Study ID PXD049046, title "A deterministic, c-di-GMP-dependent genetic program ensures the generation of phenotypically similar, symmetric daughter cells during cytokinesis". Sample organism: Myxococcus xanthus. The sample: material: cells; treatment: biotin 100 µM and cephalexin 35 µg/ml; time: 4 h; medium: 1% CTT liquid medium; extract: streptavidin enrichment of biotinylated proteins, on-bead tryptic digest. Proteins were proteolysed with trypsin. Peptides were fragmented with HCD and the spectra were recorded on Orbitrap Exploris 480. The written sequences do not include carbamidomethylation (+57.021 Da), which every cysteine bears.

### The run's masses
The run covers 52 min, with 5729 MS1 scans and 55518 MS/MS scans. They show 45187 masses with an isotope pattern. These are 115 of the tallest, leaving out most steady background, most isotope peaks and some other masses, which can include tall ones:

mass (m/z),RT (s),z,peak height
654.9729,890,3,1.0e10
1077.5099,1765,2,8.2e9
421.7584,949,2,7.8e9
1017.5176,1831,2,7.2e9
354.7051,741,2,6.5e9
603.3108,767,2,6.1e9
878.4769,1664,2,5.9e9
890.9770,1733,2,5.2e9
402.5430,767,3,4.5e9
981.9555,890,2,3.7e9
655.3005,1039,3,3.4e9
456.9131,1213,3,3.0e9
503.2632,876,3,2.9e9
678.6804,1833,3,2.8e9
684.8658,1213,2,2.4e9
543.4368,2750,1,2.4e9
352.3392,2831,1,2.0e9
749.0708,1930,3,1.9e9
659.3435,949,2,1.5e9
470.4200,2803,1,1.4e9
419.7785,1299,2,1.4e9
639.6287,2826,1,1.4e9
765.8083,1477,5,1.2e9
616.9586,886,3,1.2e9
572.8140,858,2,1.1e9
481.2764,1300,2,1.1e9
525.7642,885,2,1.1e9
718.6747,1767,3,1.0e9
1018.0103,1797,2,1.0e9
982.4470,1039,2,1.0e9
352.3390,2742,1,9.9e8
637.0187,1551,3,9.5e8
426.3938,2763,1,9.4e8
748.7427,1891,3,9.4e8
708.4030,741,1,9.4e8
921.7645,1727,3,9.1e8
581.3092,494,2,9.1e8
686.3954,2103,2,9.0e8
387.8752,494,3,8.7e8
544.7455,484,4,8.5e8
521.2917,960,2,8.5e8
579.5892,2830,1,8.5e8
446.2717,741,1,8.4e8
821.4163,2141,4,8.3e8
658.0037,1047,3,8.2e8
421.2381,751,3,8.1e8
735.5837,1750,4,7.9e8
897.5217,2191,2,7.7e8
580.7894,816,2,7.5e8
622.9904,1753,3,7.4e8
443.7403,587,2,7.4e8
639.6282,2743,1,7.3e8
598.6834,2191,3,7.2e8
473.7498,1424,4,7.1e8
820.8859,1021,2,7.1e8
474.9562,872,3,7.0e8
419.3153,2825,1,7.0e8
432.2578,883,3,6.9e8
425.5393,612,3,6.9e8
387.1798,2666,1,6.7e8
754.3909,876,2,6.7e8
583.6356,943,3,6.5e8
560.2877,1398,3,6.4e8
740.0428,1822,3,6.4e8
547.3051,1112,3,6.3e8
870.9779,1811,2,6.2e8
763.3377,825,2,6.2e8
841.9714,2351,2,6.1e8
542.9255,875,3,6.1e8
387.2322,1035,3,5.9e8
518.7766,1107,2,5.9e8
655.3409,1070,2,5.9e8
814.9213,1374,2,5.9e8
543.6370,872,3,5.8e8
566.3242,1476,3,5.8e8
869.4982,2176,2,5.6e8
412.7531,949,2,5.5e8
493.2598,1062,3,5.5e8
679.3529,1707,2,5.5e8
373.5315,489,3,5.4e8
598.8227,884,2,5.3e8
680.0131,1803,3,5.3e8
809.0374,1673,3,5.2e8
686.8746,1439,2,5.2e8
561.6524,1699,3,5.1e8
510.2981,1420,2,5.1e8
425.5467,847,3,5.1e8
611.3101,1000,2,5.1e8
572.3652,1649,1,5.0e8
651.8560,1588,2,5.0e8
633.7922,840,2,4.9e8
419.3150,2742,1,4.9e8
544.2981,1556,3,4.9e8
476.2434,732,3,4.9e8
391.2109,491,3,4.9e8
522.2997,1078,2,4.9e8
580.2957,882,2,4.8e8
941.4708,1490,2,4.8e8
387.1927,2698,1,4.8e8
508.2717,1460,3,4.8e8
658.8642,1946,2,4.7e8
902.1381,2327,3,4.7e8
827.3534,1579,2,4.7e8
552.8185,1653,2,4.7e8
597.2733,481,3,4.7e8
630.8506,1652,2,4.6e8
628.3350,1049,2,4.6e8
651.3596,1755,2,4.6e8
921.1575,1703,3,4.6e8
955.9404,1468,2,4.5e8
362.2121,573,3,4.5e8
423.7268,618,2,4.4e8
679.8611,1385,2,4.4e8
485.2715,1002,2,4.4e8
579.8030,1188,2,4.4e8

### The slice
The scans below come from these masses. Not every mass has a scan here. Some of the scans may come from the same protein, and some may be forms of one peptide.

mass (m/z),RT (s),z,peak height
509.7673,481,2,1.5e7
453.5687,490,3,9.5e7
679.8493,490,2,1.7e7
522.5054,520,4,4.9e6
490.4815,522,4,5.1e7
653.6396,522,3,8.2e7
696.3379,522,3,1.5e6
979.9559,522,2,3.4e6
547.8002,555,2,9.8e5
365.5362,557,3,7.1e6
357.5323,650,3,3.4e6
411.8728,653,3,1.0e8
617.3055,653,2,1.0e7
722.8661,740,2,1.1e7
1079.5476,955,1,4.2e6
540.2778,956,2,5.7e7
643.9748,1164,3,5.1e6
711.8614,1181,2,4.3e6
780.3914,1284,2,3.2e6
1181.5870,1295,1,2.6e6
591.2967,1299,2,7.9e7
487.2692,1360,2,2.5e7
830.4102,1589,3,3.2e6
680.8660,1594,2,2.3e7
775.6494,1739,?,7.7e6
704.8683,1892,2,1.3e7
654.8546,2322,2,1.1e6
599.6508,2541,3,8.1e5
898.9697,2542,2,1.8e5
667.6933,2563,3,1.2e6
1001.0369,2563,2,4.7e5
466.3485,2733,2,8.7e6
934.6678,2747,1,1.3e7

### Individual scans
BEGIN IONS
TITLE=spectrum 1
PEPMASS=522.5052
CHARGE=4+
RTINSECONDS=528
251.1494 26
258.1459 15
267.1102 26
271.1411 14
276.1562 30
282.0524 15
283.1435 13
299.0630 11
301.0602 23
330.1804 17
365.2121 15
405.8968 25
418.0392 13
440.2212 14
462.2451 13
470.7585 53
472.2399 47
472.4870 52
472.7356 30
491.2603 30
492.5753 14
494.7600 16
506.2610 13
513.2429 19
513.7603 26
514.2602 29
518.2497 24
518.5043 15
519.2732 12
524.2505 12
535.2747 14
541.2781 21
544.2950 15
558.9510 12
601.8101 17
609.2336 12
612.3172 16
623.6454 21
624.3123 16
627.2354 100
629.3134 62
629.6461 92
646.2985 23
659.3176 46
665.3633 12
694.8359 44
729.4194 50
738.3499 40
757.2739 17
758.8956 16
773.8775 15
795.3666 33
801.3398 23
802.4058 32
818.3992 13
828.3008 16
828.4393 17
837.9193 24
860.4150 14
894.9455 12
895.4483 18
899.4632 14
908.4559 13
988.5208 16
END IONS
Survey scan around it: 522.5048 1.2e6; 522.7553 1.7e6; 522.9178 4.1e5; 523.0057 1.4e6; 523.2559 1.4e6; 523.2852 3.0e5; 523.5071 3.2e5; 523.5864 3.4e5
Matched peaks: 988.52 = y9, 494.76 = y9 2+, 405.90 = y11 3+ +VK, 758.90 = y14 2+ +ADD, 506.26 = y14 3+, 802.41 = y15 2+ +S, 535.27 = y15 3+, 837.92 = y16 2+ +A, 558.95 = y16 3+, 894.95 = y17 2+ +N, 629.31 = y18 3+ +P, 472.24 = y18 4+, 271.14 = a3, 518.25 = p-NH3 4+, 472.49 = y18 4+ 13C, 472.74 = y18 4+ 13C2, 518.50 = p-NH3 4+ 13C, 629.65 = y18 3+ 13C, 895.45 = y17 2+ 13C
Proposed peptide: SNPNASADDVKSHAESTTKK [fairly high, 90%]
Protein: Uncharacterized protein (HNV28_20635, A0A7Y4IJZ3)

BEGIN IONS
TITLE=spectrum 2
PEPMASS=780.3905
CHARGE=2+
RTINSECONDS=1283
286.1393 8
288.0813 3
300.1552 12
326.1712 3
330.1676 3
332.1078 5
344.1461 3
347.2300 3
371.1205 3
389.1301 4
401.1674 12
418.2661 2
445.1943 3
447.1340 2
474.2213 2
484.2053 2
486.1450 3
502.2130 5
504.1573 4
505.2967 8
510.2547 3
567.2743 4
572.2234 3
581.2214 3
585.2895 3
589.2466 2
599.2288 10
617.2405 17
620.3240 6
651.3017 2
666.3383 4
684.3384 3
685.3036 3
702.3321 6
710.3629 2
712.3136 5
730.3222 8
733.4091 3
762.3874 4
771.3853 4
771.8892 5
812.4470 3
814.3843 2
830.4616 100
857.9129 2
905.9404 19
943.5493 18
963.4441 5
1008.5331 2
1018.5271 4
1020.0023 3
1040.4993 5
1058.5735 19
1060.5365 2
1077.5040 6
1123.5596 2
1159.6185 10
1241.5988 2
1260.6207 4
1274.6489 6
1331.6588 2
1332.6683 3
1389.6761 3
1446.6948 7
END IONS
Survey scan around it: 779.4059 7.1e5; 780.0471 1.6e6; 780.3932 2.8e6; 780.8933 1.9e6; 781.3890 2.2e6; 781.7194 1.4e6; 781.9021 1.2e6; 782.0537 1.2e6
Matched peaks: 347.23 = y3 +TVK, 418.27 = y4 +A, 505.30 = y5 +S, 620.32 = y6 +D, 733.41 = y7 +L, 830.46 = y8 +P, 943.55 = y9 +L, 1058.57 = y10 +D, 1159.62 = y11 +T, 1274.65 = y12 +D, 1389.68 = y13 +D, 1446.69 = y14 +G, 286.14 = b3 +LGD, 401.17 = b4 +D, 502.21 = b5 +T, 617.24 = b6 +D, 730.32 = b7 +L, 812.45 = y8-H2O, 484.21 = b5-H2O, 599.23 = b6-H2O, 712.31 = b7-H2O, 474.22 = a5, 589.25 = a6, 702.33 = a7, 771.39 = p-H2O 2+, 288.08 = internal GDD, 326.17 = internal DLP, 330.17 = internal TDL, 332.11 = internal DDT, 389.13 = internal GDDT, 445.19 = internal DTDL, 447.13 = internal DDTD, 585.29 = internal PLDSAT, 771.89 = p-H2O 2+ 13C
Proposed peptide: LGDDTDLPLDSATVK [high, 99%]
Protein: Valine--tRNA ligase (valS, Q1D3Z2)

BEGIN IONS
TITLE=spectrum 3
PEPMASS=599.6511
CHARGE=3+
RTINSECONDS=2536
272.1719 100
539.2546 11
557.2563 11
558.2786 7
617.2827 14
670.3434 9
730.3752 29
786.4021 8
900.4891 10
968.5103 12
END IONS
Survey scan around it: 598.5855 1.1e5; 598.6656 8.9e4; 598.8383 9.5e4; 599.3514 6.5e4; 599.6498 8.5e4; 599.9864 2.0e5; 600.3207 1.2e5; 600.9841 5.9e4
Matched peaks: 272.17 = y2 +PR, 617.28 = y5 +ETD, 730.38 = y6 +L, 900.49 = y8 +AV, 557.26 = b5, 670.34 = b6 +I, 968.51 = b9 +VQA, 539.25 = b5-H2O
Proposed peptide: ENIEAIVQAVLETDPR [fairly high, 90%]
Protein: Polyprenol monophosphomannose synthase (HNV28_30845, A0A7Y4MUF6)

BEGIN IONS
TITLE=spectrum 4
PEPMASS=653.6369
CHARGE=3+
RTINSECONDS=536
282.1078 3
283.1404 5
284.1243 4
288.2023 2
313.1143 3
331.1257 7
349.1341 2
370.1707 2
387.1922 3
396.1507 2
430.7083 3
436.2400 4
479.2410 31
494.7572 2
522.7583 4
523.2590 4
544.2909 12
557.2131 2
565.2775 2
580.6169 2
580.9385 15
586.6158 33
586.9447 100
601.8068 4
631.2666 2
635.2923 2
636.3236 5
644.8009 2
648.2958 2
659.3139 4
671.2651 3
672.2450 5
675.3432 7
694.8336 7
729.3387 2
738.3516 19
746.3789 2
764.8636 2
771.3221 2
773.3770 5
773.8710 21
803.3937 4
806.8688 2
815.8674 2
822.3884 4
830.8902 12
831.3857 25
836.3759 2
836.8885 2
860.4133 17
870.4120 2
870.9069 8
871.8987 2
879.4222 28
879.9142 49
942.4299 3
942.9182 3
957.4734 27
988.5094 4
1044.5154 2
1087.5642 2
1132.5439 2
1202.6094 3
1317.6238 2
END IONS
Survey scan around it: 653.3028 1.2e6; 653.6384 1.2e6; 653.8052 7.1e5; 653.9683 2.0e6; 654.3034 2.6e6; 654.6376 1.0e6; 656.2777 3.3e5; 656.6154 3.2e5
Compared with scan 1, this peptide measures about 128.10 Da lighter. Shifted by that mass, divided by the ion's charge: scan 1's y9 to 860.41 (y8 here), y9 2+ to 430.71 (y8 2+ here), y14 2+ to 694.83 (y13 2+ here), y15 2+ to 738.35 (y14 2+ here), y16 2+ to 773.87 (y15 2+ here).
Matched peaks: 436.24 = y4, 565.28 = y5 +E, 283.14 = y5 2+, 636.32 = y6 +A, 773.38 = y7 +H, 387.19 = y7 2+, 860.41 = y8 +S, 430.71 = y8 2+, 988.51 = y9 +K, 494.76 = y9 2+, 1087.56 = y10 +V, 544.29 = y10 2+, 1202.61 = y11 +D, 601.81 = y11 2+, 1317.62 = y12 +D, 659.31 = y12 2+, 694.83 = y13 2+ +A, 738.35 = y14 2+ +S, 773.87 = y15 2+ +A, 830.89 = y16 2+ +N, 879.42 = y17 2+ +P, 586.62 = y17 3+, 729.34 = y14-H2O 2+, 764.86 = y15-H2O 2+, 822.39 = y16-NH3 2+, 870.41 = y17-H2O 2+, 870.91 = y17-NH3 2+, 282.11 = b3-NH3, 396.15 = b4-NH3, 370.17 = internal PNAS
Proposed peptide: SNPNASADDVKSHAESTTK [high, 99%]
Protein: Uncharacterized protein (HNV28_20635, A0A7Y4IJZ3)
Likely interfering peptide: SSSSPGGAGSNELR/2 at m/z 653.30, with 288.20 = y2, 349.13 = b4, 631.27 = b8, 675.34 = y6, 746.38 = y7, 957.47 = y10

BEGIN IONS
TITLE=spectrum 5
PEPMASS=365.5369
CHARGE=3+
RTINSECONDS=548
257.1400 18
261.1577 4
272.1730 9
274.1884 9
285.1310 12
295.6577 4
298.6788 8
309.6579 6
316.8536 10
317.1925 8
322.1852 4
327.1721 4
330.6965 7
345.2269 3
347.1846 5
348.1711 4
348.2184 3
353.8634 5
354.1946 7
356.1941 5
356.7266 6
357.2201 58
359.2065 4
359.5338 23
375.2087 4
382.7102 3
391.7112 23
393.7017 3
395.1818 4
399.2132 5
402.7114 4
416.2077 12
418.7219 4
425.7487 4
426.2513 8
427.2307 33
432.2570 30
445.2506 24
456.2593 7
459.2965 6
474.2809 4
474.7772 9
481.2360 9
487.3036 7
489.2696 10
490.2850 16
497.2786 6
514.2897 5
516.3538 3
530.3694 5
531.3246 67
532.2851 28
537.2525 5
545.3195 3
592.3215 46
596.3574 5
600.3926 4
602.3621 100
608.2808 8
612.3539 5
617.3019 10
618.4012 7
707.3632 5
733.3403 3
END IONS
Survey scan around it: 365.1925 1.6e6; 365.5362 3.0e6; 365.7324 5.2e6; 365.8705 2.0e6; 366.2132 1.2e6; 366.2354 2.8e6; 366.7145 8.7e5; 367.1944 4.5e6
Matched peaks: 459.30 = y4, 596.36 = y5 +H, 298.68 = y5 2+, 391.71 = y7 2+ +GE, 427.23 = y8 2+ +A, 354.19 = y6-H2O 2+, 382.71 = y7-H2O 2+, 418.72 = y8-NH3 2+, 481.24 = b5-H2O, 309.66 = b6-H2O 2+, 733.34 = b7-NH3, 416.21 = b8-H2O 2+, 359.53 = p-H2O 3+
Proposed peptide: QLAGEHNVVK [fairly high, 90%]
Protein: Sugar kinase (BHS09_18345, A0AAE6KSY1)

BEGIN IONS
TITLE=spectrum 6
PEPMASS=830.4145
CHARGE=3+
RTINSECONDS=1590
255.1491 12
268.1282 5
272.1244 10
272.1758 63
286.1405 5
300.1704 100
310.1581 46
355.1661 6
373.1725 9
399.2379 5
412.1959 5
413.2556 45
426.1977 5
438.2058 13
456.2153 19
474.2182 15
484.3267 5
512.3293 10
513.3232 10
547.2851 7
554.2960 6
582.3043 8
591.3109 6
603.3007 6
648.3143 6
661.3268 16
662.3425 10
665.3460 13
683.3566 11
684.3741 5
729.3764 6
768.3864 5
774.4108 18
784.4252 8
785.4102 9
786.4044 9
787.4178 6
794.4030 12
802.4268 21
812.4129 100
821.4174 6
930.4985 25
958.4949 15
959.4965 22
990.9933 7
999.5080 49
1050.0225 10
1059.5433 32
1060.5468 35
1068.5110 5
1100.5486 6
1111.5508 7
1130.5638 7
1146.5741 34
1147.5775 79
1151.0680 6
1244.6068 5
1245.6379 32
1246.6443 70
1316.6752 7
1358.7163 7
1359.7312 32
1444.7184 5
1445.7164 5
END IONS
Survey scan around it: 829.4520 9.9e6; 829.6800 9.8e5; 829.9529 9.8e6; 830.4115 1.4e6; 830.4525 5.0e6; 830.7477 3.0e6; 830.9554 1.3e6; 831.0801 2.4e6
Matched peaks: 547.29 = y5, 661.33 = y6 +N, 774.41 = y7 +L, 930.50 = y9 +GV, 1059.54 = y10 +E, 1245.64 = y11 +W, 1316.68 = y12 +A, 1444.72 = y13 +Q, 999.51 = y18 2+, 1050.02 = y19 2+ +T, 1151.07 = y21 2+ +TT, 1244.61 = b12, 1100.55 = b21 2+, 990.99 = y18-NH3 2+, 272.12 = b3-H2O, 373.17 = b4-H2O, 474.22 = b5-H2O, 268.13 = internal EGV-H2O, 286.14 = internal EGV, 426.20 = internal PEAQ, 554.30 = internal PEAQK, 1060.55 = y10 13C, 1445.72 = y13 13C
Proposed peptide: STTTTPEAQKQAWEGVLNSAVDR [high, 99%]
Protein: Uncharacterized protein (HNV28_20635, A0A7Y4IJZ3)
Likely interfering peptide: WLIVSTQPAASESLR/2 at m/z 829.45, with 300.17 = b2, 413.26 = b3, 591.31 = y5, 662.34 = y6, 958.49 = y9, 1146.57 = y11

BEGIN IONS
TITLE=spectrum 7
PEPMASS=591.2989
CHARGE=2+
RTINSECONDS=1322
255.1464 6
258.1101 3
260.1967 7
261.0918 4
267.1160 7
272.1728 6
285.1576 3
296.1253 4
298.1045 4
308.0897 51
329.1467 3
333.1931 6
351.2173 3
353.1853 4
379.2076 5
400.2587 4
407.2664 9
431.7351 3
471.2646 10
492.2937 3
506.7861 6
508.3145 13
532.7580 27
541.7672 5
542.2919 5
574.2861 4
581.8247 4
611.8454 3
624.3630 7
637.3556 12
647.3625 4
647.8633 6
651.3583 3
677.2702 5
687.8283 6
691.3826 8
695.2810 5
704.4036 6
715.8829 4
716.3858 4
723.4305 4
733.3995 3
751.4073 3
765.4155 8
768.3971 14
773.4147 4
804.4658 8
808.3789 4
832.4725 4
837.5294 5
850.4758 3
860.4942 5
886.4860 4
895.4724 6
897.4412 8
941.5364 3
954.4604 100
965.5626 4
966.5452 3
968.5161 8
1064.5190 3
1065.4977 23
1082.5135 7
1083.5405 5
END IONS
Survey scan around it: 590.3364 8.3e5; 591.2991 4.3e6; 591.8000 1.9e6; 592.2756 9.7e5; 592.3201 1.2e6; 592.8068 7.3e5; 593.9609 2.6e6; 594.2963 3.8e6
Matched peaks: 260.20 = y2 +LK, 407.27 = y3 +F, 508.31 = y4 +T, 637.36 = y5 +E, 768.40 = y6 +M, 897.44 = y7 +E, 954.46 = y8 +G, 1082.51 = y9 +Q, 541.77 = y9 2+, 285.16 = b3 +VQG, 1064.52 = y9-H2O, 1065.50 = y9-NH3, 532.76 = y9-H2O 2+, 261.09 = internal EM
Proposed peptide: VQGEMETFLK [high, 99%]
Protein: Uncharacterized protein (HNV28_20635, A0A7Y4IJZ3)

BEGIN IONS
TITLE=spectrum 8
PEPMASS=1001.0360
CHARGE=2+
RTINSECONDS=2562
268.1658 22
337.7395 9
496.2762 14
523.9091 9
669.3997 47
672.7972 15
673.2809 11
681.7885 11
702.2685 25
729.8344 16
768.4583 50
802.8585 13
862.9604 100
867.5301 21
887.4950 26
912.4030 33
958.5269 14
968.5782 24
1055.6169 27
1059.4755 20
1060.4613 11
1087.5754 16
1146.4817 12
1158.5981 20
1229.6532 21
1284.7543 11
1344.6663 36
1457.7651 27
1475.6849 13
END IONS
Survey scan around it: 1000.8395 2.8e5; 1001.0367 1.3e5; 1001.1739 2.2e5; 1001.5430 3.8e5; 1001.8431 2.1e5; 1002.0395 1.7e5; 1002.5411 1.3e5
Matched peaks: 887.50 = y9, 958.53 = y10 +A, 1087.58 = y11 +E, 1158.60 = y12 +A, 1229.65 = y13 +A, 1344.67 = y14 +D, 1457.77 = y15 +L, 862.96 = y18 2+ +PGI, 268.17 = internal LPG, 496.28 = internal PGILD
Proposed peptide: YLPGILDAAEAGADLVLGSR [fairly high, 90%]
Protein: Polyprenol monophosphomannose synthase (HNV28_30845, A0A7Y4MUF6)
Likely interfering peptide: RDDAEDPIFSDTLELDLSTVVPSLAGPK/3 at m/z 1000.84, with 702.27 = b6, 768.46 = y8, 867.53 = y9, 912.40 = b8, 968.58 = y10, 1059.48 = b9

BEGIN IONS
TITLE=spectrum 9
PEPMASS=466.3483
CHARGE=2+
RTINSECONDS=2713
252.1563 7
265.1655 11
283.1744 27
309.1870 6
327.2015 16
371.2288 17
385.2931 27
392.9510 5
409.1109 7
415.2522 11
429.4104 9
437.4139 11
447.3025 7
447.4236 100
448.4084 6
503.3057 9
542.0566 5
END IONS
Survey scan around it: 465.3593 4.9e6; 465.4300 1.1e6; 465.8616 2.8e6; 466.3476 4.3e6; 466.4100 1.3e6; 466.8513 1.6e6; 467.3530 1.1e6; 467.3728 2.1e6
Matched peaks: none made
Proposed peptide: no confident match

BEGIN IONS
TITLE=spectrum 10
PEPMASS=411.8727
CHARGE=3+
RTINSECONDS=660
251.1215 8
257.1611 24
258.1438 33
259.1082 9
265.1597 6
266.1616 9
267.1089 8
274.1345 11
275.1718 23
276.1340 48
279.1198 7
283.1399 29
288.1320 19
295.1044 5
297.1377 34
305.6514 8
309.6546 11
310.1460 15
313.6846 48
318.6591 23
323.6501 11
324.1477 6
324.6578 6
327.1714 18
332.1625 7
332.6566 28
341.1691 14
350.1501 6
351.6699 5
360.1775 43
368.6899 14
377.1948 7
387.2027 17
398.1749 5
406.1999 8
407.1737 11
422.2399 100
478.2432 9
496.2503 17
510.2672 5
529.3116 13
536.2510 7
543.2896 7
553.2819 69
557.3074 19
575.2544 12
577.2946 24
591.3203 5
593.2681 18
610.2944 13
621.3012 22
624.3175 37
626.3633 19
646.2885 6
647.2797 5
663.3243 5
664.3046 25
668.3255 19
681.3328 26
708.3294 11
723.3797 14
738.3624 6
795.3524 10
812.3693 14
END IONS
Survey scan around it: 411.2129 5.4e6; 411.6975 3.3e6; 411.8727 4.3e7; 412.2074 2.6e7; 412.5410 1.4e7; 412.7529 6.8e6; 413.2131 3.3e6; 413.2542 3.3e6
Matched peaks: 275.17 = y2 +QK, 422.24 = y3 +F, 553.28 = y4 +M, 624.32 = y5 +A, 738.36 = y6 +N, 266.16 = b2 +KH, 496.25 = b4 +ET, 610.29 = b5 +N, 305.65 = b5 2+, 681.33 = b6 +A, 341.17 = b6 2+, 812.37 = b7 +M, 257.16 = y2-H2O, 258.14 = y2-NH3, 536.25 = y4-NH3, 377.19 = b3-H2O, 478.24 = b4-H2O, 593.27 = b5-NH3, 297.14 = b5-NH3 2+, 663.32 = b6-H2O, 664.30 = b6-NH3, 332.16 = b6-H2O 2+, 332.66 = b6-NH3 2+, 795.35 = b7-NH3, 398.17 = b7-NH3 2+, 406.20 = p-NH3 3+, 267.11 = internal HE, 276.13 = internal FQ, 407.17 = internal MFQ
Proposed peptide: KHETNAMFQK [high, 99%]
Protein: Uncharacterized protein (HNV28_20635, A0A7Y4IJZ3)

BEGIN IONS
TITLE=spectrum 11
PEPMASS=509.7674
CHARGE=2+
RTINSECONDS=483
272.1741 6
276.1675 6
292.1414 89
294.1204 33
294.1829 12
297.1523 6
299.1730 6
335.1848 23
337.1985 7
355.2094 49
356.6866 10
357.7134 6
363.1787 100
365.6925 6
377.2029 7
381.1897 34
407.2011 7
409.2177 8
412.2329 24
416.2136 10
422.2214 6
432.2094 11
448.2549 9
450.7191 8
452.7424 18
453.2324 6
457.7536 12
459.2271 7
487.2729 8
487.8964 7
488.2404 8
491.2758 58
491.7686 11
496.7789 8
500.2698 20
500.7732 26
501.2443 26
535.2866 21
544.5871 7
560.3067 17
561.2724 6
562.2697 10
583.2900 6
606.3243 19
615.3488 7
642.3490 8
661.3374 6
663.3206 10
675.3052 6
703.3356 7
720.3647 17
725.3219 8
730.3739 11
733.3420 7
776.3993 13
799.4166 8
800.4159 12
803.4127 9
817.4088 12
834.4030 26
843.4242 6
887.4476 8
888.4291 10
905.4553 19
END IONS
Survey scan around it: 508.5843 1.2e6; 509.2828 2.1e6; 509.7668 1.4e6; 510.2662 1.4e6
Matched peaks: 276.17 = y2 +TR, 448.25 = y4 +AT, 535.29 = y5 +S, 606.32 = y6 +A, 720.36 = y7 +N, 834.40 = y8 +N, 905.46 = y9 +A, 453.23 = y9 2+, 299.17 = b3 +IAN, 703.34 = y7-NH3, 887.45 = y9-H2O, 888.43 = y9-NH3, 500.77 = p-H2O 2+
Proposed peptide: IANNASATTR [high, 99%]
Protein: Uncharacterized protein (HNV28_20635, A0A7Y4IJZ3)

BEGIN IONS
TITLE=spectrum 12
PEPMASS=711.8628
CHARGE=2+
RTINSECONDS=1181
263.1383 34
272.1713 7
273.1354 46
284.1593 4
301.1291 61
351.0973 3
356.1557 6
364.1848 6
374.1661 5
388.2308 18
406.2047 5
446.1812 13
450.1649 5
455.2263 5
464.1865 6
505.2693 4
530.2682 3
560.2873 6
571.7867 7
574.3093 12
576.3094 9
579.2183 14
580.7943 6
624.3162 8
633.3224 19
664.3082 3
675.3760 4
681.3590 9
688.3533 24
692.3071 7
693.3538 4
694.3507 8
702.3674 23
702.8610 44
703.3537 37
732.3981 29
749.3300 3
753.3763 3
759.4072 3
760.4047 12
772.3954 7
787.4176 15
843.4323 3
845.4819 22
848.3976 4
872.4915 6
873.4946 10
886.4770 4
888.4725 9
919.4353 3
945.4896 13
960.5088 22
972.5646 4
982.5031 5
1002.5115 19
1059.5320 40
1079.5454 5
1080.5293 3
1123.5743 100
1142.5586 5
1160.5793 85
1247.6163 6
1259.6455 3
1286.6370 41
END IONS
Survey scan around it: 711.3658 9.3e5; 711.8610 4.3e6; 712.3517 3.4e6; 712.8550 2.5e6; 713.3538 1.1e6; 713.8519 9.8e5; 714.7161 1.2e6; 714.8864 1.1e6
Matched peaks: 388.23 = y4, 574.31 = y5 +W, 688.35 = y6 +N, 787.42 = y7 +V, 888.47 = y8 +T, 945.49 = y9 +G, 1002.51 = y10 +G, 1059.53 = y11 +G, 530.27 = y11 2+, 1160.58 = y12 +T, 580.79 = y12 2+, 1259.65 = y13 +V, 263.14 = b2 +YV, 364.18 = b3 +T, 1142.56 = y12-H2O, 571.79 = y12-H2O 2+, 702.86 = p-H2O 2+, 703.35 = p-NH3 2+
Proposed peptide: YVTGGGTVNWGVGR [high, 99%]
Protein: Polyprenol monophosphomannose synthase (HNV28_30845, A0A7Y4MUF6)
Likely interfering peptide: HYYDIGVAVSGSR/2 at m/z 712.35, with 301.13 = b2, 406.20 = y4, 505.27 = y5, 576.31 = y6, 579.22 = b4, 675.38 = y7, 692.31 = b5, 732.40 = y8, 749.33 = b6, 845.48 = y9, 848.40 = b7, 919.44 = b8, 960.51 = y10, 1123.57 = y11, 1286.64 = y12

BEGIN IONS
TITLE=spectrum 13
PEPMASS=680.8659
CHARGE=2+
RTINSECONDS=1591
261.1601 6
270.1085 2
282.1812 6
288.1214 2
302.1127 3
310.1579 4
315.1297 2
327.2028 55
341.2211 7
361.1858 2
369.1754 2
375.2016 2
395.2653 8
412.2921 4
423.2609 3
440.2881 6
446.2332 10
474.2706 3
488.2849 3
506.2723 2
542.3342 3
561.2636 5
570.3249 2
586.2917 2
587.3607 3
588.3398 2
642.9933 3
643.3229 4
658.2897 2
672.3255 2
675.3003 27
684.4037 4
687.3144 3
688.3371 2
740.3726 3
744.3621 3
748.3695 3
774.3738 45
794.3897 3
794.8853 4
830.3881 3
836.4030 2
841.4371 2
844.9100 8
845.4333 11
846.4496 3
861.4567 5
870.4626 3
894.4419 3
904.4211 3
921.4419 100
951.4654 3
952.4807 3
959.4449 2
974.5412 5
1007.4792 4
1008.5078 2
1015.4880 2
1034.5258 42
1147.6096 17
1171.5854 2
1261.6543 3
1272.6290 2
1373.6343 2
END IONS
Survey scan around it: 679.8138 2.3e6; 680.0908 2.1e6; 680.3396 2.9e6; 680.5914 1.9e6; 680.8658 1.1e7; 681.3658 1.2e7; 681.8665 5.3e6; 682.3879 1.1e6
Matched peaks: 375.20 = y3 +EAR, 446.23 = y4 +A, 561.26 = y5 +D, 675.30 = y6 +N, 774.37 = y7 +V, 921.44 = y8 +F, 1034.53 = y9 +L, 1147.61 = y10 +L, 1261.65 = y11 +N, 327.20 = b3 +VNL, 440.29 = b4 +L, 587.36 = b5 +F, 904.42 = y8-NH3, 423.26 = b4-NH3, 570.32 = b5-NH3, 412.29 = a4, 261.16 = internal LF, 341.22 = internal NLL, 361.19 = internal FVN, 474.27 = internal LFVN, 488.28 = internal NLLF
Proposed peptide: VNLLFVNDAEAR [high, 99%]
Protein: Sugar kinase (BHS09_18345, A0AAE6KSY1)

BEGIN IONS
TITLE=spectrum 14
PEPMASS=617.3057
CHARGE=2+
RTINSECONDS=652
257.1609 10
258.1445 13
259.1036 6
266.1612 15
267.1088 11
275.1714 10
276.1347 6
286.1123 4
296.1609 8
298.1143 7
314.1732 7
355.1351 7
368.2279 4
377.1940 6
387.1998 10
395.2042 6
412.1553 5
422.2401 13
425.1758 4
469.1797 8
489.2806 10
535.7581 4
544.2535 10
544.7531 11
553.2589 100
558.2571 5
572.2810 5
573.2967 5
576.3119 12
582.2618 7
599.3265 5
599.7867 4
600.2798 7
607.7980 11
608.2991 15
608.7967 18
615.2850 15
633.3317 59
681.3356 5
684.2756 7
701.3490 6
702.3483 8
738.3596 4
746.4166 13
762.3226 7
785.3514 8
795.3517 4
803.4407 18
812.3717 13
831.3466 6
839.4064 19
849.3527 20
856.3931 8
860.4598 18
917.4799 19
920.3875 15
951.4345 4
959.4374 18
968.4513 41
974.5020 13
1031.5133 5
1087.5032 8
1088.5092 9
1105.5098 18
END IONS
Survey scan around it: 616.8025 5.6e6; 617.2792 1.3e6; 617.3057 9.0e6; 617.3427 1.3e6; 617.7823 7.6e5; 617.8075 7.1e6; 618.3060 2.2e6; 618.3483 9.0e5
Same neutral mass as scan 10, in a different charge state and at about the same time. The peaks in common include scan 10's b2, b6, b7, y2, y3 and y6.
Matched peaks: 275.17 = y2 +QK, 422.24 = y3 +F, 738.36 = y6 +NAM, 839.41 = y7 +T, 968.45 = y8 +E, 1105.51 = y9 +H, 553.26 = y9 2+, 266.16 = b2 +KH, 395.20 = b3 +E, 681.34 = b6 +TNA, 812.37 = b7 +M, 959.44 = b8 +F, 1087.50 = b9 +Q, 544.25 = b9 2+, 257.16 = y2-H2O, 258.14 = y2-NH3, 377.19 = b3-H2O, 795.35 = b7-NH3, 608.30 = p-H2O 2+, 608.80 = p-NH3 2+, 267.11 = internal HE, 276.13 = internal FQ, 544.75 = b9 2+ 13C, 1088.51 = b9 13C
Proposed peptide: KHETNAMFQK [high, 99%]
Protein: Uncharacterized protein (HNV28_20635, A0A7Y4IJZ3)
Likely interfering peptide: EALASM[+15.9949]GGNPDR/2 at m/z 617.28, with 314.17 = b3, 387.20 = y3, 615.29 = y6, 762.32 = y7, 849.35 = y8, 920.39 = y9

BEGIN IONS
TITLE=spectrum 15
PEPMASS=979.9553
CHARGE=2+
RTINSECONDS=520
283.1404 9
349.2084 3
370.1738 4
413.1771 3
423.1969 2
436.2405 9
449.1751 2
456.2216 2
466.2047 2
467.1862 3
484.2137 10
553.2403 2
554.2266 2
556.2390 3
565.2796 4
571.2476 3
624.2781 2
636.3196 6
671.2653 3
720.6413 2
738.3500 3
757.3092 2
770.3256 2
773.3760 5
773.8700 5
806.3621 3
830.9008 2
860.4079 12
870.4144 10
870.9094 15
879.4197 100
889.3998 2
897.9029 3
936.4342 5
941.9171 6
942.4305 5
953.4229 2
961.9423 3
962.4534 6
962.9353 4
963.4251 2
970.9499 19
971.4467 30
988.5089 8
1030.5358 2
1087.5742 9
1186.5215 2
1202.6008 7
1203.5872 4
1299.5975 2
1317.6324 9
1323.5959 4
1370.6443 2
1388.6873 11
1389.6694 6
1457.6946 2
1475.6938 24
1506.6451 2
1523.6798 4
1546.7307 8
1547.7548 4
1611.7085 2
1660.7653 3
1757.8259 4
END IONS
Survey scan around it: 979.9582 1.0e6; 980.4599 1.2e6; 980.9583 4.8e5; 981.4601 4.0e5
Same neutral mass as scan 4, in a different charge state and at about the same time. The peaks in common include that scan's y9, y10, y11, y12, y14 2+, y15 2+, y16 2+ and y17 2+.
Matched peaks: 349.21 = y3 +TTK, 436.24 = y4 +S, 565.28 = y5 +E, 636.32 = y6 +A, 773.38 = y7 +H, 860.41 = y8 +S, 988.51 = y9 +K, 1087.57 = y10 +V, 1202.60 = y11 +D, 1317.63 = y12 +D, 1475.69 = y14 +SA, 738.35 = y14 2+, 1546.73 = y15 +A, 773.87 = y15 2+, 1660.77 = y16 +N, 830.90 = y16 2+, 1757.83 = y17 +P, 879.42 = y17 2+, 936.43 = y18 2+ +N, 413.18 = b4, 484.21 = b5 +A, 571.25 = b6 +S, 757.31 = b8 +AD, 1186.52 = b12, 1323.60 = b13 +H, 1523.68 = b15 +AE, 1370.64 = y13-H2O, 1457.69 = y14-H2O, 870.41 = y17-H2O 2+, 870.91 = y17-NH3 2+, 466.20 = b5-H2O, 467.19 = b5-NH3, 553.24 = b6-H2O, 554.23 = b6-NH3, 624.28 = b7-H2O, 1506.65 = b15-NH3, 897.90 = b18-H2O 2+, 456.22 = a5, 970.95 = p-H2O 2+, 971.45 = p-NH3 2+, 283.14 = internal PNA, 370.17 = internal PNAS, 556.24 = internal PNASAD
Proposed peptide: SNPNASADDVKSHAESTTK [high, 99%]
Protein: Uncharacterized protein (HNV28_20635, A0A7Y4IJZ3)

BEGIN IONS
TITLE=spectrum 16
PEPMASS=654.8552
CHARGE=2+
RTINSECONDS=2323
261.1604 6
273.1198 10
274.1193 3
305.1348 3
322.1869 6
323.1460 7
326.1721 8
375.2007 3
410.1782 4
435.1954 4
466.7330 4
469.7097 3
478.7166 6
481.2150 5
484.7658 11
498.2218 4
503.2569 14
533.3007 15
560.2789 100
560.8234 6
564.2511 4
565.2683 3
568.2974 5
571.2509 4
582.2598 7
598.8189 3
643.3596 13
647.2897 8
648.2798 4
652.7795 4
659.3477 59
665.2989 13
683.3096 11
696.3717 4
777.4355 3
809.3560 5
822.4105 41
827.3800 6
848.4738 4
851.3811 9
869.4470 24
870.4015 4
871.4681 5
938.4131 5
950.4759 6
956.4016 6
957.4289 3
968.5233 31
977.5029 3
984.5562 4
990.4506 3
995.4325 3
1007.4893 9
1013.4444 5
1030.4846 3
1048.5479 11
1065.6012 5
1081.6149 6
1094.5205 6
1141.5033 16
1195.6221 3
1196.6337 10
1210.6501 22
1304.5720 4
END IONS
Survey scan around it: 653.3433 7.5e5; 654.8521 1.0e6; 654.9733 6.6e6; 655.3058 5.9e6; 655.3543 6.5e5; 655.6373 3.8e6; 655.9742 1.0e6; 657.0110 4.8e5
Matched peaks: 777.44 = y6, 848.47 = y7 +A, 1048.55 = y9 +AE, 1195.62 = y10 +F, 261.16 = b2 +IF
Proposed peptide: IFAEALTMVWK [fairly high, 90%]
Protein: Polyprenol monophosphomannose synthase (HNV28_30845, A0A7Y4MUF6)
Likely interfering peptide: NAHSATTWSGQYVGGAEAR/3 at m/z 654.97, with 323.15 = b3, 375.20 = y3, 410.18 = b4, 481.22 = b5, 503.26 = y5, 560.28 = y6, 659.35 = y7, 683.31 = b7, 822.41 = y8, 950.48 = y9, 1007.49 = y10, 1013.44 = b10, 1094.52 = y11, 1141.50 = b11, 1304.57 = b12

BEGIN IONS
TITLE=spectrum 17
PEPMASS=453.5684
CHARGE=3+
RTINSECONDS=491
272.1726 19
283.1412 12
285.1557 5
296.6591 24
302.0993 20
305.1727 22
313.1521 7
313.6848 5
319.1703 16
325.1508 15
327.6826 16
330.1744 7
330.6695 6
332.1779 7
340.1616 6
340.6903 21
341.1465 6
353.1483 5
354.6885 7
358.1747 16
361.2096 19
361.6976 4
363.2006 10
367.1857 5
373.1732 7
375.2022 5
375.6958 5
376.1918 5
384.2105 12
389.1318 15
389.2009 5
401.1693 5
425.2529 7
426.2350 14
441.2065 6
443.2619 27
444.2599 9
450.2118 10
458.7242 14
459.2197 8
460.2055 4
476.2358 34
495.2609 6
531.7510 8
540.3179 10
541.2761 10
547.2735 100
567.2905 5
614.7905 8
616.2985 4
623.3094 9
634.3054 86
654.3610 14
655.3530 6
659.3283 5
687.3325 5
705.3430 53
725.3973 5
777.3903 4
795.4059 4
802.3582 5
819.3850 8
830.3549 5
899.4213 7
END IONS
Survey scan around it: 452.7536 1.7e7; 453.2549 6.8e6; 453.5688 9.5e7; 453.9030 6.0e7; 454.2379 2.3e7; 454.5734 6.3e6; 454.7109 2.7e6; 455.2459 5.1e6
Matched peaks: 361.21 = y3 +DVK, 476.24 = y4 +D, 547.27 = y5 +A, 634.31 = y6 +S, 705.34 = y7 +A, 819.39 = y8 +N, 458.72 = y9 2+ +P, 373.17 = y11 3+ +SN, 623.31 = y12 2+ +K, 443.26 = b4, 540.32 = b5 +P, 654.36 = b6 +N, 327.68 = b6 2+, 725.40 = b7 +A, 363.20 = b7 2+, 616.30 = y6-H2O, 687.33 = y7-H2O, 802.36 = y8-NH3, 899.42 = y9-NH3, 450.21 = y9-NH3 2+, 614.79 = y12-NH3 2+, 425.25 = b4-H2O, 426.24 = b4-NH3, 319.17 = b6-NH3 2+, 354.69 = b7-NH3 2+, 795.41 = b8-NH3, 283.14 = internal PNA, 302.10 = internal ADD, 389.13 = internal SADD, 401.17 = internal ADDV
Proposed peptide: LKSNPNASADDVK [high, 99%]
Protein: Uncharacterized protein (HNV28_20635, A0A7Y4IJZ3)

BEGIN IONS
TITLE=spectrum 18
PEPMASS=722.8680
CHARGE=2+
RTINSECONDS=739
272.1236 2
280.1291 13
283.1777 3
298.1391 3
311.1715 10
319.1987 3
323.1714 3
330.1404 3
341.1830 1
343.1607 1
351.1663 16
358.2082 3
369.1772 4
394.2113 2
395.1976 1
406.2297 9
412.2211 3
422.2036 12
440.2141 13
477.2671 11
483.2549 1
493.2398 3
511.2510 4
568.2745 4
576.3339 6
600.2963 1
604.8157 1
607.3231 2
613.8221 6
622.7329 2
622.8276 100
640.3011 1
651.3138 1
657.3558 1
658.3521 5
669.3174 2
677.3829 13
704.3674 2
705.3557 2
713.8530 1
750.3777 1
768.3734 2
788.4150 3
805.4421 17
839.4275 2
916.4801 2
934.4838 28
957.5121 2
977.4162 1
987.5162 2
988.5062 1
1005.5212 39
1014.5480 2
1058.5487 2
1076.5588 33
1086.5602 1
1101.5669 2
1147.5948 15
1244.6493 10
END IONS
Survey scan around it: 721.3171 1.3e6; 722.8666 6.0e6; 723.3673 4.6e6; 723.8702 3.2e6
Matched peaks: 319.20 = y3 +TAK, 406.23 = y4 +S, 477.27 = y5 +A, 576.33 = y6 +V, 677.38 = y7 +T, 805.44 = y8 +Q, 934.48 = y9 +E, 1005.52 = y10 +A, 1076.56 = y11 +A, 1147.59 = y12 +A, 1244.65 = y13 +P, 622.83 = y13 2+, 658.35 = y14 2+ +A, 298.14 = b3 +EAP, 369.18 = b4 +A, 440.21 = b5 +A, 511.25 = b6 +A, 788.42 = y8-NH3, 916.48 = y9-H2O, 987.52 = y10-H2O, 1058.55 = y11-H2O, 613.82 = y13-H2O 2+, 280.13 = b3-H2O, 351.17 = b4-H2O, 422.20 = b5-H2O, 493.24 = b6-H2O, 341.18 = a4, 412.22 = a5, 483.25 = a6, 272.12 = internal AAE, 311.17 = internal APAA, 343.16 = internal AAAE, 568.27 = internal PAAAEQ
Proposed peptide: EAPAAAEQTVASTAK [high, 99%]
Protein: Valine--tRNA ligase (valS, Q1D3Z2)

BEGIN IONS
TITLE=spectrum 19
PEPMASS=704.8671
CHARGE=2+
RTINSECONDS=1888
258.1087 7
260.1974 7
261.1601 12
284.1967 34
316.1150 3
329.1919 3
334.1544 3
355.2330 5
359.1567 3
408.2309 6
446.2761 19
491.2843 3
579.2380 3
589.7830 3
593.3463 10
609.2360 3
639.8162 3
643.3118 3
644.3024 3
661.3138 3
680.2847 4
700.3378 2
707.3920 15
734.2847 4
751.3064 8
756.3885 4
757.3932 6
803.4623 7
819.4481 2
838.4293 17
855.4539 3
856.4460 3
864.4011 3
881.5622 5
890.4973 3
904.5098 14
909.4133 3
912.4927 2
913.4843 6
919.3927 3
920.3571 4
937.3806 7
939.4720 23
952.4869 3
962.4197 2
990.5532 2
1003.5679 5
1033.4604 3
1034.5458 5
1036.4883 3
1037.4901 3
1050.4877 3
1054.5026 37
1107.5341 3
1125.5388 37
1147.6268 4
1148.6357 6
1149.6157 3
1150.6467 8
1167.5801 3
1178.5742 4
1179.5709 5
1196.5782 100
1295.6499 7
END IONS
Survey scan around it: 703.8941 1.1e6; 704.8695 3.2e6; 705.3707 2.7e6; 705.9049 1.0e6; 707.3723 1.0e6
Matched peaks: 260.20 = y2 +IK, 446.28 = y3 +W, 593.35 = y4 +F, 707.39 = y5 +N, 838.43 = y6 +M, 939.47 = y7 +T, 1054.50 = y8 +D, 1125.54 = y9 +A, 1196.58 = y10 +A, 1295.65 = y11 +V, 284.20 = b3 +LVA, 355.23 = b4 +A, 1036.49 = y8-H2O, 1107.53 = y9-H2O, 1178.57 = y10-H2O, 589.78 = y10-H2O 2+, 639.82 = y11-NH3 2+, 258.11 = internal AAD, 334.15 = internal FW, 359.16 = internal AADT, 579.24 = internal MNFW, 1037.49 = y8-H2O 13C, 1179.57 = y10-H2O 13C
Proposed peptide: LVAADTMNFWIK [high, 99%]
Protein: Sugar kinase (BHS09_18345, A0AAE6KSY1)

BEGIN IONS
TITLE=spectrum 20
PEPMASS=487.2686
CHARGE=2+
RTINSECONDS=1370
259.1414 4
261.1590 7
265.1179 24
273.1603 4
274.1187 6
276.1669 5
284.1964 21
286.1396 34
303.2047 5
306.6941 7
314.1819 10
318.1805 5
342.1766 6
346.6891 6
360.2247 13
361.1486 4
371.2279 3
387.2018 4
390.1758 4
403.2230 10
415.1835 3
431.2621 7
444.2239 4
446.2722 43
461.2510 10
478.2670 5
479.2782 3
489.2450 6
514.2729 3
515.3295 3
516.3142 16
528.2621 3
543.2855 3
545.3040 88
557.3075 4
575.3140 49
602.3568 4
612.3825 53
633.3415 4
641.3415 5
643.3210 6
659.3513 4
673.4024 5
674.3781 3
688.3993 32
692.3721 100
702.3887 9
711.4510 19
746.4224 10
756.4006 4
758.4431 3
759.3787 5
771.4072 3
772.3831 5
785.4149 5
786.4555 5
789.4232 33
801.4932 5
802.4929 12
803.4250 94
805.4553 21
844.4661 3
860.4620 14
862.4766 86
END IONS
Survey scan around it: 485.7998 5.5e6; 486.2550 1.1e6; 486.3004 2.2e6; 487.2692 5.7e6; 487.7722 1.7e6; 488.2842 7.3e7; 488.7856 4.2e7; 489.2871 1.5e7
Matched peaks: 276.17 = y2 +TR, 446.27 = y4 +GL, 575.31 = y5 +E, 688.40 = y6 +L, 803.43 = y7 +D, 286.14 = b3 +GID, 528.26 = b5 +LE, 259.14 = y2-NH3, 557.31 = y5-H2O, 785.41 = y7-H2O, 478.27 = p-H2O 2+, 415.18 = internal DLEG
Proposed peptide: GIDLEGLTR [high, 99%]
Protein: Sugar kinase (BHS09_18345, A0AAE6KSY1)

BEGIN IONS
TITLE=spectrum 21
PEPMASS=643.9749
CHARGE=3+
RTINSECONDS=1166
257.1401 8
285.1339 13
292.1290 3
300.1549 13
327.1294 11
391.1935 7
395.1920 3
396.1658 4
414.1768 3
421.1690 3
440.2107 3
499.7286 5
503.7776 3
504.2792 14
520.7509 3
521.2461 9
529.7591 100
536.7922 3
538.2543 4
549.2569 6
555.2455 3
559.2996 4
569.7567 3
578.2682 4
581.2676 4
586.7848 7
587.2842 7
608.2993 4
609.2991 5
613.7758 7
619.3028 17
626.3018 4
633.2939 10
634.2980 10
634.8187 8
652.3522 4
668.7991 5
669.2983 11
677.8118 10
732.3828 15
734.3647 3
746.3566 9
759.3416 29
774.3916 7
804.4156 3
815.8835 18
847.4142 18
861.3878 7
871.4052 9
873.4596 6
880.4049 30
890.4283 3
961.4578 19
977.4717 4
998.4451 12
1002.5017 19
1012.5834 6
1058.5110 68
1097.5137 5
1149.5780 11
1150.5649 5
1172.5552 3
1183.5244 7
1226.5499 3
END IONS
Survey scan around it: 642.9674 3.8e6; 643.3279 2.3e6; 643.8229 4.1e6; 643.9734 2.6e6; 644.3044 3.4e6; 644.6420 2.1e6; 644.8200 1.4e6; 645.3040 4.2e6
Matched peaks: 538.25 = y4, 609.30 = y5 +A, 746.36 = y6 +H, 861.39 = y7 +D, 998.45 = y8 +H, 499.73 = y8 2+, 1097.51 = y9 +V, 549.26 = y9 2+, 1226.55 = y10 +E, 613.78 = y10 2+, 677.81 = y11 2+ +Q, 759.34 = y12 2+ +Y, 815.88 = y13 2+ +L, 880.40 = y14 2+ +E, 300.15 = b3 +AVE, 668.80 = y11-H2O 2+, 669.30 = y11-NH3 2+, 871.41 = y14-H2O 2+, 421.17 = internal YQE
Proposed peptide: AVELYQEVHDHAYEAR [high, 99%]
Protein: Tetratricopeptide repeat protein (HNV28_14505, A0A7Y4II10)

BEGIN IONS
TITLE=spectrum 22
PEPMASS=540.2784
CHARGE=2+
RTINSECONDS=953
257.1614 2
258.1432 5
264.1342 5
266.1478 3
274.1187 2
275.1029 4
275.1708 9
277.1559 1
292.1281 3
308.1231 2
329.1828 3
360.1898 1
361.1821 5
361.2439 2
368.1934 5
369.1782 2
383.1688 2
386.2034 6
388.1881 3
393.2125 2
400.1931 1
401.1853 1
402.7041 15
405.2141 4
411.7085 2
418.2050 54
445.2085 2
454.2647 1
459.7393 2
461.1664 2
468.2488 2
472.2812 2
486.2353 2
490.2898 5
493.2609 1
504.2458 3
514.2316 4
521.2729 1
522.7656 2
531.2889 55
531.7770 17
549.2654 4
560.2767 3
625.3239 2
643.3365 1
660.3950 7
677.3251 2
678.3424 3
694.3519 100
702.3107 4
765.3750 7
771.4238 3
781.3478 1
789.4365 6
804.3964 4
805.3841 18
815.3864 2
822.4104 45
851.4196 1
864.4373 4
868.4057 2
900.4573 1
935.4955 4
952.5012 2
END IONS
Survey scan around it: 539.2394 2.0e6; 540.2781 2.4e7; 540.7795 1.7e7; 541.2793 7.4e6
Matched peaks: 361.18 = y3 +EGR, 418.21 = y4 +G, 531.29 = y5 +L, 266.15 = y5 2+, 694.35 = y6 +Y, 822.41 = y7 +Q, 411.71 = y7 2+, 935.50 = y8 +L, 468.25 = y8 2+, 258.14 = b3 +GSL, 386.20 = b4 +Q, 549.27 = b5 +Y, 400.19 = y4-H2O, 677.33 = y6-NH3, 804.40 = y7-H2O, 805.38 = y7-NH3, 402.70 = y7-H2O 2+, 459.74 = y8-NH3 2+, 368.19 = b4-H2O, 369.18 = b4-NH3, 521.27 = a5, 277.16 = internal YL, 329.18 = internal SLQ, 405.21 = internal LQY
Proposed peptide: GSLQYLGEGR [high, 99%]
Protein: Uncharacterized protein (HNV28_20635, A0A7Y4IJZ3)
Likely interfering peptide: QYEGIEITK/2 at m/z 540.78, with 292.13 = b2, 361.24 = y3, 490.29 = y4, 660.40 = y6, 789.44 = y7, 952.50 = y8

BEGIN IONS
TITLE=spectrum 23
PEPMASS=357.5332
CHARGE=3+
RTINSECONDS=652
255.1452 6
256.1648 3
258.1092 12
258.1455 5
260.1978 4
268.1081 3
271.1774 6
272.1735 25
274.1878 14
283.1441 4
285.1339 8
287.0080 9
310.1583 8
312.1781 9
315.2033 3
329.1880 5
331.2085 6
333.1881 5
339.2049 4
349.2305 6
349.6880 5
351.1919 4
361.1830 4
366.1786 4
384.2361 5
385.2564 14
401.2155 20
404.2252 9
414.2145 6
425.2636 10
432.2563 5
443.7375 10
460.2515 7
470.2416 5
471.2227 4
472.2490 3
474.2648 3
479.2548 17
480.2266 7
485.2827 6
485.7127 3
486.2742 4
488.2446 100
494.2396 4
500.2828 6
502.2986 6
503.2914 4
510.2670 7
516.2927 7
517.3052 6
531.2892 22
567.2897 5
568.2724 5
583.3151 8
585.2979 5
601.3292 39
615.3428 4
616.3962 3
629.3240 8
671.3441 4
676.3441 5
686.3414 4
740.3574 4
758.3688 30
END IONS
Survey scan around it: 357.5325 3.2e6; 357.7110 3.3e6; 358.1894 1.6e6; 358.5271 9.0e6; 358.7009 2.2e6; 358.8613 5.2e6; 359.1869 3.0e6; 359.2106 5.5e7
Matched peaks: 272.17 = y2 +PR, 385.26 = y3 +L, 500.28 = y4 +D, 629.32 = y5 +E, 758.37 = y6 +E, 443.74 = y7 2+ +K, 479.25 = y8 2+ +A, 686.34 = b6, 255.15 = y2-NH3, 740.36 = y6-H2O, 470.24 = y8-H2O 2+
Proposed peptide: LAKEEDLPR [high, 99%]
Protein: DUF4081 domain-containing protein (BHS09_06300, A0AAE6FWY1)
Likely interfering peptide: RLGGTCLHR/3 at m/z 357.19, with 312.18 = y2, 384.24 = b4, 425.26 = y3, 485.28 = b5, 585.30 = y4

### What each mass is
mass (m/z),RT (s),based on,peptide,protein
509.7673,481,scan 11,IANNASATTR,Uncharacterized protein (A0A7Y4IJZ3)
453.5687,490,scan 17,LKSNPNASADDVK,Uncharacterized protein (A0A7Y4IJZ3)
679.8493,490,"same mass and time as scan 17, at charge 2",LKSNPNASADDVK,Uncharacterized protein (A0A7Y4IJZ3)
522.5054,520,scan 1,SNPNASADDVKSHAESTTKK,Uncharacterized protein (A0A7Y4IJZ3)
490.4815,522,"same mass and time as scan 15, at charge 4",SNPNASADDVKSHAESTTK,Uncharacterized protein (A0A7Y4IJZ3)
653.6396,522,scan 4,SNPNASADDVKSHAESTTK,Uncharacterized protein (A0A7Y4IJZ3)
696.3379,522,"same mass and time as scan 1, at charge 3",SNPNASADDVKSHAESTTKK,Uncharacterized protein (A0A7Y4IJZ3)
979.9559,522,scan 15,SNPNASADDVKSHAESTTK,Uncharacterized protein (A0A7Y4IJZ3)
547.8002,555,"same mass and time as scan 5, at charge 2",QLAGEHNVVK,Sugar kinase (A0AAE6KSY1)
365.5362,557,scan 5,QLAGEHNVVK,Sugar kinase (A0AAE6KSY1)
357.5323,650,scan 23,LAKEEDLPR,DUF4081 domain-containing protein (A0AAE6FWY1)
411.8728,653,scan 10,KHETNAMFQK,Uncharacterized protein (A0A7Y4IJZ3)
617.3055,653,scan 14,KHETNAMFQK,Uncharacterized protein (A0A7Y4IJZ3)
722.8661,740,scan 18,EAPAAAEQTVASTAK,valS
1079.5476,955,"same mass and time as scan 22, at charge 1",GSLQYLGEGR,Uncharacterized protein (A0A7Y4IJZ3)
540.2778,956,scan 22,GSLQYLGEGR,Uncharacterized protein (A0A7Y4IJZ3)
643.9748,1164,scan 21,AVELYQEVHDHAYEAR,Tetratricopeptide repeat protein (A0A7Y4II10)
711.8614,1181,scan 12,YVTGGGTVNWGVGR,Polyprenol monophosphomannose synthase (A0A7Y4MUF6)
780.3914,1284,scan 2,LGDDTDLPLDSATVK,valS
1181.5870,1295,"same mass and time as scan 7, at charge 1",VQGEMETFLK,Uncharacterized protein (A0A7Y4IJZ3)
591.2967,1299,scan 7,VQGEMETFLK,Uncharacterized protein (A0A7Y4IJZ3)
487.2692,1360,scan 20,GIDLEGLTR,Sugar kinase (A0AAE6KSY1)
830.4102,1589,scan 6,STTTTPEAQKQAWEGVLNSAVDR,Uncharacterized protein (A0A7Y4IJZ3)
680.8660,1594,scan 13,VNLLFVNDAEAR,Sugar kinase (A0AAE6KSY1)
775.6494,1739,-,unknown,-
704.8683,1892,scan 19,LVAADTMNFWIK,Sugar kinase (A0AAE6KSY1)
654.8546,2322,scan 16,IFAEALTMVWK,Polyprenol monophosphomannose synthase (A0A7Y4MUF6)
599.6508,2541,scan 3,ENIEAIVQAVLETDPR,Polyprenol monophosphomannose synthase (A0A7Y4MUF6)
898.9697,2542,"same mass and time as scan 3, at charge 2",ENIEAIVQAVLETDPR,Polyprenol monophosphomannose synthase (A0A7Y4MUF6)
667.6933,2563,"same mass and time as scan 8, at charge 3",YLPGILDAAEAGADLVLGSR,Polyprenol monophosphomannose synthase (A0A7Y4MUF6)
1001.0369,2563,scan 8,YLPGILDAAEAGADLVLGSR,Polyprenol monophosphomannose synthase (A0A7Y4MUF6)
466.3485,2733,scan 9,unknown,-
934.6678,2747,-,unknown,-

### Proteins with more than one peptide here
- Scans 1, 4, 6, 7, 10, 11, 14, 15, 17 and 22: 8 peptides of Uncharacterized protein (HNV28_20635, A0A7Y4IJZ3). These scans cover residues 5-14, 16-38, 46-55 and 63-101 of its 125 residues.
- Scans 2 and 18: 2 peptides of Valine--tRNA ligase (valS, Q1D3Z2). These scans cover residues 430-444 and 1097-1111 of its 1306 residues.
- Scans 3, 8, 12 and 16: 4 peptides of Polyprenol monophosphomannose synthase (HNV28_30845, A0A7Y4MUF6). These scans cover residues 15-30, 101-134 and 219-229 of its 234 residues.
- Scans 5, 13, 19 and 20: 4 peptides of Sugar kinase (BHS09_18345, A0AAE6KSY1). These scans cover residues 64-72, 140-151 and 164-185 of its 308 residues.